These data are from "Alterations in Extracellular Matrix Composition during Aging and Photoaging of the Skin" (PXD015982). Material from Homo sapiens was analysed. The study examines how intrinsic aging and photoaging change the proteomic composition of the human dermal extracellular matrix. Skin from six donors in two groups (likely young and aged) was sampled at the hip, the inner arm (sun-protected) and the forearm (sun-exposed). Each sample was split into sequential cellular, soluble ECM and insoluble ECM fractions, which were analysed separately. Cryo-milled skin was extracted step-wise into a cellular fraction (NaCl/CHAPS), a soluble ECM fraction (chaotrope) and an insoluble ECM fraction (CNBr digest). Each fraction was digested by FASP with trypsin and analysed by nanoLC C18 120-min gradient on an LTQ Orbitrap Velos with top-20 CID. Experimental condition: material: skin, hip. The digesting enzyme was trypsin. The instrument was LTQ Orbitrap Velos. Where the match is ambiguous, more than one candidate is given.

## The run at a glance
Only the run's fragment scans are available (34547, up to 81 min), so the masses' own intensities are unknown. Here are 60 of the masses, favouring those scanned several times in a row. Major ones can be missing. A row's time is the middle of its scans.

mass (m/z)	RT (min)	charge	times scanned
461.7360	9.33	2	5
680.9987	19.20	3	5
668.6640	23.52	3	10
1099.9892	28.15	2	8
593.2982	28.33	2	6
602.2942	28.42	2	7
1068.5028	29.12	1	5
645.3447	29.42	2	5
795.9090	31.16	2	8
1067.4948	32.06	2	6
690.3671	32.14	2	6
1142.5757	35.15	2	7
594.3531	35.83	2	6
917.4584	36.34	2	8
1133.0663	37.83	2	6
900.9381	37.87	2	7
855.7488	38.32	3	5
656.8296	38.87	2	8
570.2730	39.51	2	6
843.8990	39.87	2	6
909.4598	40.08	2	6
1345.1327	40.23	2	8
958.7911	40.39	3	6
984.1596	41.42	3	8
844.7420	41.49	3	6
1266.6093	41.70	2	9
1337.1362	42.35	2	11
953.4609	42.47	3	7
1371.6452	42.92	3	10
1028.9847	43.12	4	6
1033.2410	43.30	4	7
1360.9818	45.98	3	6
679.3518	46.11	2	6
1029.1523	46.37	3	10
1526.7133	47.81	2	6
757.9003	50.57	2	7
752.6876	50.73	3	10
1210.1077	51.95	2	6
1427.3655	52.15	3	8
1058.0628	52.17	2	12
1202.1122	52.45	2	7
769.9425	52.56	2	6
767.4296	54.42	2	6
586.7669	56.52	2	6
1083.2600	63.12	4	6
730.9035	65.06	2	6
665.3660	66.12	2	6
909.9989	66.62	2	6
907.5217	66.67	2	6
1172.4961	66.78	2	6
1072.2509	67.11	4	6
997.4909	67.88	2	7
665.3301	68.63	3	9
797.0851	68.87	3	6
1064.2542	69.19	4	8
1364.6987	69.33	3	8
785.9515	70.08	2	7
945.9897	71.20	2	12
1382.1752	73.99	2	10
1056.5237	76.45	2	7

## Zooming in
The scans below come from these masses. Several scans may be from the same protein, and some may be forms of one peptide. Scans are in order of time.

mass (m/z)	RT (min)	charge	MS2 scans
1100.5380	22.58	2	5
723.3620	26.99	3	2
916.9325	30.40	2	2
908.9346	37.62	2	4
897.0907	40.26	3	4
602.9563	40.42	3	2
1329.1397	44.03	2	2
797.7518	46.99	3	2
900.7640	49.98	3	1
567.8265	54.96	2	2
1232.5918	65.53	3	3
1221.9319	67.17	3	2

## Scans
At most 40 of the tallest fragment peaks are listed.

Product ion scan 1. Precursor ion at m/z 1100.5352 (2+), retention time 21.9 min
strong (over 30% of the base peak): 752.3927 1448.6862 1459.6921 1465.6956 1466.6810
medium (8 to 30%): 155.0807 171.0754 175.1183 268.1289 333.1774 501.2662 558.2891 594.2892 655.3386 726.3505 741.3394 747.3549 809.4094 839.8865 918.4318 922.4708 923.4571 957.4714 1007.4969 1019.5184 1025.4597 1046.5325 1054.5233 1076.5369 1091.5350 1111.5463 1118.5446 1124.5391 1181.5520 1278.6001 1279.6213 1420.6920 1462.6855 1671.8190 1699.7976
Explained peaks: 155.0807 internal-GP, 171.0754 internal-P[Oxidation]G, 268.1289 internal-GPP[Oxidation], 333.1774 y3, 501.2662 y5, 558.2891 y6, 655.3386 y7, 726.3505 b8, 752.3927 y8, 809.4094 y9, 922.4708 y10, 1007.4969 y22^2+, 1019.5184 y11, 1025.4597 b11, 1076.5369 y12, 1091.5350 prec-18^2+, 1124.5391 b12, 1181.5520 b13, 1278.6001 b14, 1448.6862 b16, 1699.7976 b19
Top hit: GETGPAGRP[Oxidation]GEVGPP[Oxidation]GPPGPAGEK
Match confidence: moderate, 75%
Close rivals: none

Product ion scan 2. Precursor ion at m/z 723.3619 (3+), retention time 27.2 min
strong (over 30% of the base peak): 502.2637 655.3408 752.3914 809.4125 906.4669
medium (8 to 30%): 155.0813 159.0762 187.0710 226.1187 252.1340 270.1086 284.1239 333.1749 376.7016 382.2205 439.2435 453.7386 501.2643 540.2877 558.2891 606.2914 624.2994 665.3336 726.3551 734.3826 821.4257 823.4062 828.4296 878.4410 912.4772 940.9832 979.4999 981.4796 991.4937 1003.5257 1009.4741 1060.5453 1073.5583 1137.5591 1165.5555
Explained peaks: 155.0813 internal-GP, 159.0762 a2, 187.0710 b2, 226.1187 internal-GPA, 252.1340 internal-GPP, 270.1086 b3-18, 284.1239 internal-PGE, 333.1749 y3, 376.7016 y8^2+, 382.2205 internal-PAGR, 453.7386 y10^2+, 501.2643 y5, 502.2637 y11^2+, 540.2877 y6-18, 558.2891 y6, 655.3408 y7, 726.3551 b8, 734.3826 y8-18, 752.3914 y8, 809.4125 y9, 823.4062 b9, 828.4296 y18^2+, 906.4669 y10, 912.4772 y20^2+, 940.9832 y21^2+, 981.4796 a11, 991.4937 y22^2+, 1003.5257 y11, 1009.4741 b11, 1060.5453 y12, 1137.5591 a13, 1165.5555 b13
Top hit: GETGPAGRPGEVGPPGPPGPAGEK
Match confidence: very high, 99%
Close rivals: none

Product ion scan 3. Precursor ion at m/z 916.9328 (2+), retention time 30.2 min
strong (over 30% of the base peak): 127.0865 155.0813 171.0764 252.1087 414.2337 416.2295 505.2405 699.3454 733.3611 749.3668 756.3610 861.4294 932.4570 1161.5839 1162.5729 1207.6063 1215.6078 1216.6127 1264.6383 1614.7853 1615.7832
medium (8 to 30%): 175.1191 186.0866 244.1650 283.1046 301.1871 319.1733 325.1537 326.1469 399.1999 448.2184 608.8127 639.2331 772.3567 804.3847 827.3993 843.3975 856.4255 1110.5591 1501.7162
Explained peaks: 127.0865 a2, 155.0813 b2, 175.1191 y1, 319.1733 y3, 325.1537 b4, 448.2184 y4, 505.2405 y5, 699.3454 y7, 756.3610 y8, 827.3993 y9, 1110.5591 y12, 1207.6063 y13, 1264.6383 y14, 1614.7853 y18-64, 1615.7832 y18-64 isotope
Top hit: GPP[Oxidation]GPM[Oxidation]GPP[Oxidation]GLAGPPGESGR
Match confidence: low, 40%
Close rivals: GPP[Oxidation]GP[Oxidation]MGPP[Oxidation]GLAGPPGESGR, very low, 20%
The fragments leave the site open.

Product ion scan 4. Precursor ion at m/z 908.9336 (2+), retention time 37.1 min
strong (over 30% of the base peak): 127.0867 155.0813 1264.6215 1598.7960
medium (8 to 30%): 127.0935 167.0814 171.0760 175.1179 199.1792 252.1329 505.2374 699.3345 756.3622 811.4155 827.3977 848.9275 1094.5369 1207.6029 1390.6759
Explained peaks: 127.0867 a2, 155.0813 b2, 171.0760 internal-P[Oxidation]G, 175.1179 y1, 252.1329 b3, 505.2374 y5, 699.3345 y7, 756.3622 y8, 827.3977 y9, 1207.6029 y13, 1264.6215 y14, 1598.7960 y18-64
Top hit: GPPGPM[Oxidation]GPP[Oxidation]GLAGPPGESGR
Match confidence: very low, 10%
Close rivals: GPP[Oxidation]GPMGPP[Oxidation]GLAGPPGESGR, very low, 10%; GPPGP[Oxidation]MGPP[Oxidation]GLAGPPGESGR, very low, 5%
The fragments leave the site open.

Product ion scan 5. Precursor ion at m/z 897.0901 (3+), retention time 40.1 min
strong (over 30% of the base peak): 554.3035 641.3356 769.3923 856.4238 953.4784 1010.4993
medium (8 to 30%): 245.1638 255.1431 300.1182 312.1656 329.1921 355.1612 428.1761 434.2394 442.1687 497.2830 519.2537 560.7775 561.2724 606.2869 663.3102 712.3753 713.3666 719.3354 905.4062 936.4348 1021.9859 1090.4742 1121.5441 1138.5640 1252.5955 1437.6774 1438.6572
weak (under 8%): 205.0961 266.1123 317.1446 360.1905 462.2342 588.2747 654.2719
Explained peaks: -
Top hit: not identified

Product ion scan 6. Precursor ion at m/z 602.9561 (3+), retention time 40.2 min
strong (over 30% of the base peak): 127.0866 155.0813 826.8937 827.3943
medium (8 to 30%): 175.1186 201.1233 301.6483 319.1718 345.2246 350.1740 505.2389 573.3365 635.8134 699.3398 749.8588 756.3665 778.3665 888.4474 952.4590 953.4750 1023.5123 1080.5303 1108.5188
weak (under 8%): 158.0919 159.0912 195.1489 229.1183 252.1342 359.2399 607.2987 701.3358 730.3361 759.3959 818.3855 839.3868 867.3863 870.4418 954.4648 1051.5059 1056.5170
Explained peaks: -
Top hit: no confident match

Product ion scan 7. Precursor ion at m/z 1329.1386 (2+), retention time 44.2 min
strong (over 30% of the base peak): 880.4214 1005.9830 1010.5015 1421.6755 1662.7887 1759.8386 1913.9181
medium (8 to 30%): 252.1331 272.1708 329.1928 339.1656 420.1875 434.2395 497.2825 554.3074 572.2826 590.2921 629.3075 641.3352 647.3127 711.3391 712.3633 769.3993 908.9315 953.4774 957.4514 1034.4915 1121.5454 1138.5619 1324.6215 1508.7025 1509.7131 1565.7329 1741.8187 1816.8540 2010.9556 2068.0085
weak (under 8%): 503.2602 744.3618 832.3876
Explained peaks: 252.1331 internal-GPP, 272.1708 y2, 329.1928 y3, 339.1656 internal-PPGS, 497.2825 y5, 503.2602 internal-PPGPPG, 554.3074 y6, 572.2826 b6-18, 590.2921 b6, 629.3075 b7-18, 641.3352 y7, 647.3127 b7, 711.3391 y16^2+, 712.3633 y8, 744.3618 b8, 769.3993 y9, 880.4214 y20^2+, 908.9315 y21^2+, 953.4774 y11, 957.4514 y22^2+, 1005.9830 y23^2+, 1010.5015 y12, 1034.4915 y24^2+, 1121.5454 y13-17, 1138.5619 y13, 1324.6215 y15, 1421.6755 y16, 1508.7025 y17, 1509.7131 y17 isotope, 1565.7329 y18, 1662.7887 y19, 1741.8187 y20-18, 1759.8386 y20, 1816.8540 y21, 1913.9181 y22, 2010.9556 y23
Top hit: GFSGLQGPPGPPGSPGEQGPSGASGPAGPR
Match confidence: very high, 99%
Close rivals: none

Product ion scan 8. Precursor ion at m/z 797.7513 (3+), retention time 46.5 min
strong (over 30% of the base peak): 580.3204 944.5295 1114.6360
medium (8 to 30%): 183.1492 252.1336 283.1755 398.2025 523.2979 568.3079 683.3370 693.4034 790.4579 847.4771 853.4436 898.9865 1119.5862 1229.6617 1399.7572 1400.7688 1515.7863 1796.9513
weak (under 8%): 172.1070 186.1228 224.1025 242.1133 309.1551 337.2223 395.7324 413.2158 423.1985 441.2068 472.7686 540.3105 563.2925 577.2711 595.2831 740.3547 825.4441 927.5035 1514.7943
Explained peaks: 186.1228 internal-GK, 224.1025 internal-PGS-18, 242.1133 internal-PGS, 252.1336 b3, 283.1755 internal-PGK, 309.1551 b4, 395.7324 y8^2+, 398.2025 internal-PGKD, 441.2068 internal-PGSAGA, 472.7686 y10^2+, 523.2979 y5, 563.2925 y6-17, 568.3079 internal-PGKDGL, 577.2711 b8-18, 580.3204 y6, 595.2831 b8, 693.4034 y7, 790.4579 y8, 847.4771 y9, 898.9865 y19^2+, 927.5035 y10-17, 944.5295 y10, 1114.6360 y12, 1229.6617 y13, 1399.7572 y15, 1400.7688 y15 isotope, 1514.7943 y16, 1515.7863 y16 isotope, 1796.9513 y19
Top hit: GPPGSAGAPGKDGLN[Deamidated]GLPGPIGPPGPR
Match confidence: very high, 99%
Close rivals: none

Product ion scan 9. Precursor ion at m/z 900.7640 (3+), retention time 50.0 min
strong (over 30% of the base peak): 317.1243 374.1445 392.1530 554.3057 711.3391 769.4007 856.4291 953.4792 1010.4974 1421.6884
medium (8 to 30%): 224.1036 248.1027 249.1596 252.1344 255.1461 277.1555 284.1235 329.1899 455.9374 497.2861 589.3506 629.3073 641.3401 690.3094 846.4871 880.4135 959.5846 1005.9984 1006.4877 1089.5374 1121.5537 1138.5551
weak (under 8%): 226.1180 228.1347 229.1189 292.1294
Explained peaks: 226.1180 internal-GPA, 248.1027 b2, 252.1344 internal-GPP, 255.1461 y2-17, 284.1235 internal-PGE, 292.1294 internal-FSG, 317.1243 b3-18, 329.1899 y3, 374.1445 b4-18, 392.1530 b4, 497.2861 y5, 554.3057 y6, 641.3401 y7, 690.3094 b7, 711.3391 y16^2+, 769.4007 y9, 856.4291 y10, 880.4135 y20^2+, 953.4792 y11, 1005.9984 y23^2+, 1010.4974 y12, 1089.5374 y25-18^2+, 1121.5537 y13-17, 1138.5551 y13, 1421.6884 y16
Top hit: [Carbamyl]-GFSGLQGPPGPPGSPGEQGPSGASGPAGPR
Match confidence: low, 40%
Close rivals: none

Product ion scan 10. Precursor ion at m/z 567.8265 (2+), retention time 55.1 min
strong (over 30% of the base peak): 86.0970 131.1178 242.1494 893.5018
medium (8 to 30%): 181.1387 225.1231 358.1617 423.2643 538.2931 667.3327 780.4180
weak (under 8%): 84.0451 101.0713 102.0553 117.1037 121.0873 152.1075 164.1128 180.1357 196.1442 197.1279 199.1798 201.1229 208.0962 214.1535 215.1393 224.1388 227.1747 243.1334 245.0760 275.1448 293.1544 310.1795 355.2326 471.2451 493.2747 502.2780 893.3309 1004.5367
Explained peaks: 84.0451 imm(E-18), 86.0970 imm(L/I), 101.0713 imm(Q), 102.0553 imm(E), 164.1128 y1-17, 181.1387 y1, 214.1535 a2, 215.1393 internal-IE-28, 224.1388 b2-18, 225.1231 b2-17, 242.1494 b2, 243.1334 internal-IE, 293.1544 y2-17, 310.1795 y2, 355.2326 b3, 423.2643 y3, 502.2780 y9-18^2+, 780.4180 y7, 893.5018 y8, 1004.5367 y9-17
Top hit: IQIGTQAIER[Label:13C(6)]
Match confidence: high, 90%
Close rivals: none

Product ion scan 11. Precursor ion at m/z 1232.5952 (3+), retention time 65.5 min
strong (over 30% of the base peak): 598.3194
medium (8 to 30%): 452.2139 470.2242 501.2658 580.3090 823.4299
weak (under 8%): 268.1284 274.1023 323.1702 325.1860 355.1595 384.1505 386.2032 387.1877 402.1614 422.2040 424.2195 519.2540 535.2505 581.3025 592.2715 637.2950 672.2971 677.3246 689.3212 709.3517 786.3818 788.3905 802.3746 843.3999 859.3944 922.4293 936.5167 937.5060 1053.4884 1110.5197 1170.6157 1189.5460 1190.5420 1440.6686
Explained peaks: 268.1284 internal-GPP[Oxidation], 274.1023 b3, 323.1702 internal-PQP, 325.1860 internal-AGPV, 355.1595 internal-PQE, 384.1505 b5-18, 386.2032 y3-18, 387.1877 y3-17, 402.1614 b5, 422.2040 internal-P[Oxidation]GPPG, 452.2139 internal-PPQE, 501.2658 y4, 519.2540 internal-PP[Oxidation]GPPG, 535.2505 internal-PP[Oxidation]GPP[Oxidation]G, 580.3090 y5-18, 598.3194 y5, 637.2950 b8-18, 677.3246 internal-PQPPQE, 709.3517 y6-17, 823.4299 y7, 922.4293 b11, 936.5167 y8, 1170.6157 y10, 1189.5460 b14, 1440.6686 b17
Top hit: TGDAGPVGPP[Oxidation]GPP[Oxidation]GPPGP[Oxidation]PGPPSAGFDFSFLPQPPQEK
Match confidence: very low, 15%
Close rivals: TGDAGPVGPP[Oxidation]GP[Oxidation]PGPPGPP[Oxidation]GPPSAGFDFSFLPQPPQEK, very low, 15%
The fragments leave the site open.

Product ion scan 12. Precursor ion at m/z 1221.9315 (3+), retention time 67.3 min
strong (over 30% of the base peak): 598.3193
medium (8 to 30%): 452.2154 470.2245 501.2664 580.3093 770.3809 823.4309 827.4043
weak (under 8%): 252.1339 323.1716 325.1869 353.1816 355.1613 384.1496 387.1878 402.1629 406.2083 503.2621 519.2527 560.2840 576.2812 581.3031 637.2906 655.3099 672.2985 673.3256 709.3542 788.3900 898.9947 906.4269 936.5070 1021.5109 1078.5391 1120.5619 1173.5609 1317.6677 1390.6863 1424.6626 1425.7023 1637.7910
Explained peaks: 252.1339 internal-GPP, 323.1716 internal-PQP, 325.1869 internal-AGPV, 353.1816 internal-PPSA, 355.1613 internal-PQE, 384.1496 b5-18, 387.1878 y3-17, 402.1629 b5, 406.2083 internal-PGPPG, 452.2154 internal-PPQE, 501.2664 y4, 503.2621 internal-PPGPPG, 519.2527 internal-PPGPP[Oxidation]G, 580.3093 y5-18, 581.3031 y5-17, 598.3193 y5, 637.2906 b8-18, 655.3099 b8, 709.3542 y6-17, 823.4309 y7, 906.4269 b11, 936.5070 y8, 1120.5619 y21^2+, 1173.5609 b14, 1317.6677 y11, 1424.6626 b17
Top hit: TGDAGPVGPPGPP[Oxidation]GPPGPPGPPSAGFDFSFLPQPPQEK
Match confidence: very low, 30%
Close rivals: none

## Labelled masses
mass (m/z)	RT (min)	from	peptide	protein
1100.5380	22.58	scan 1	GETGPAGRP[Oxidation]GEVGPP[Oxidation]GPPGPAGEK (uncertain)	COL1A1, if the peptide is right
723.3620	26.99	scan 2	GETGPAGRPGEVGPPGPPGPAGEK	COL1A1
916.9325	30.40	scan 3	GPP[Oxidation]GPM[Oxidation]GPP[Oxidation]GLAGPPGESGR (only a guess)	COL1A1, if the peptide is right
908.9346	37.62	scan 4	GPPGPM[Oxidation]GPP[Oxidation]GLAGPPGESGR (only a guess)	COL1A1, if the peptide is right
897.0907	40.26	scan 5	unassigned	-
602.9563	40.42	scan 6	unassigned	-
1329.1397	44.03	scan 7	GFSGLQGPPGPPGSPGEQGPSGASGPAGPR	COL1A1
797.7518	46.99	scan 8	GPPGSAGAPGKDGLN[Deamidated]GLPGPIGPPGPR	COL1A1
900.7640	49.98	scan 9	[Carbamyl]-GFSGLQGPPGPPGSPGEQGPSGASGPAGPR (only a guess)	COL1A1, if the peptide is right
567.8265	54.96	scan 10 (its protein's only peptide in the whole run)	IQIGTQAIER[Label:13C(6)]	UBR4 (rests on one peptide)
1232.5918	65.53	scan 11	TGDAGPVGPP[Oxidation]GPP[Oxidation]GPPGP[Oxidation]PGPPSAGFDFSFLPQPPQEK (only a guess)	COL1A1, if the peptide is right
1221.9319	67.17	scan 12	TGDAGPVGPPGPP[Oxidation]GPPGPPGPPSAGFDFSFLPQPPQEK (only a guess)	COL1A1, if the peptide is right

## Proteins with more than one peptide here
- Scans 2, 7 and 8: 3 peptides of Collagen alpha-1(I) chain (COL1A1, P02452). These scans cover residues 911-934 and 1112-1168 of its 1464 residues. Scans 1, 3, 4, 9, 11 and 12 may belong here too.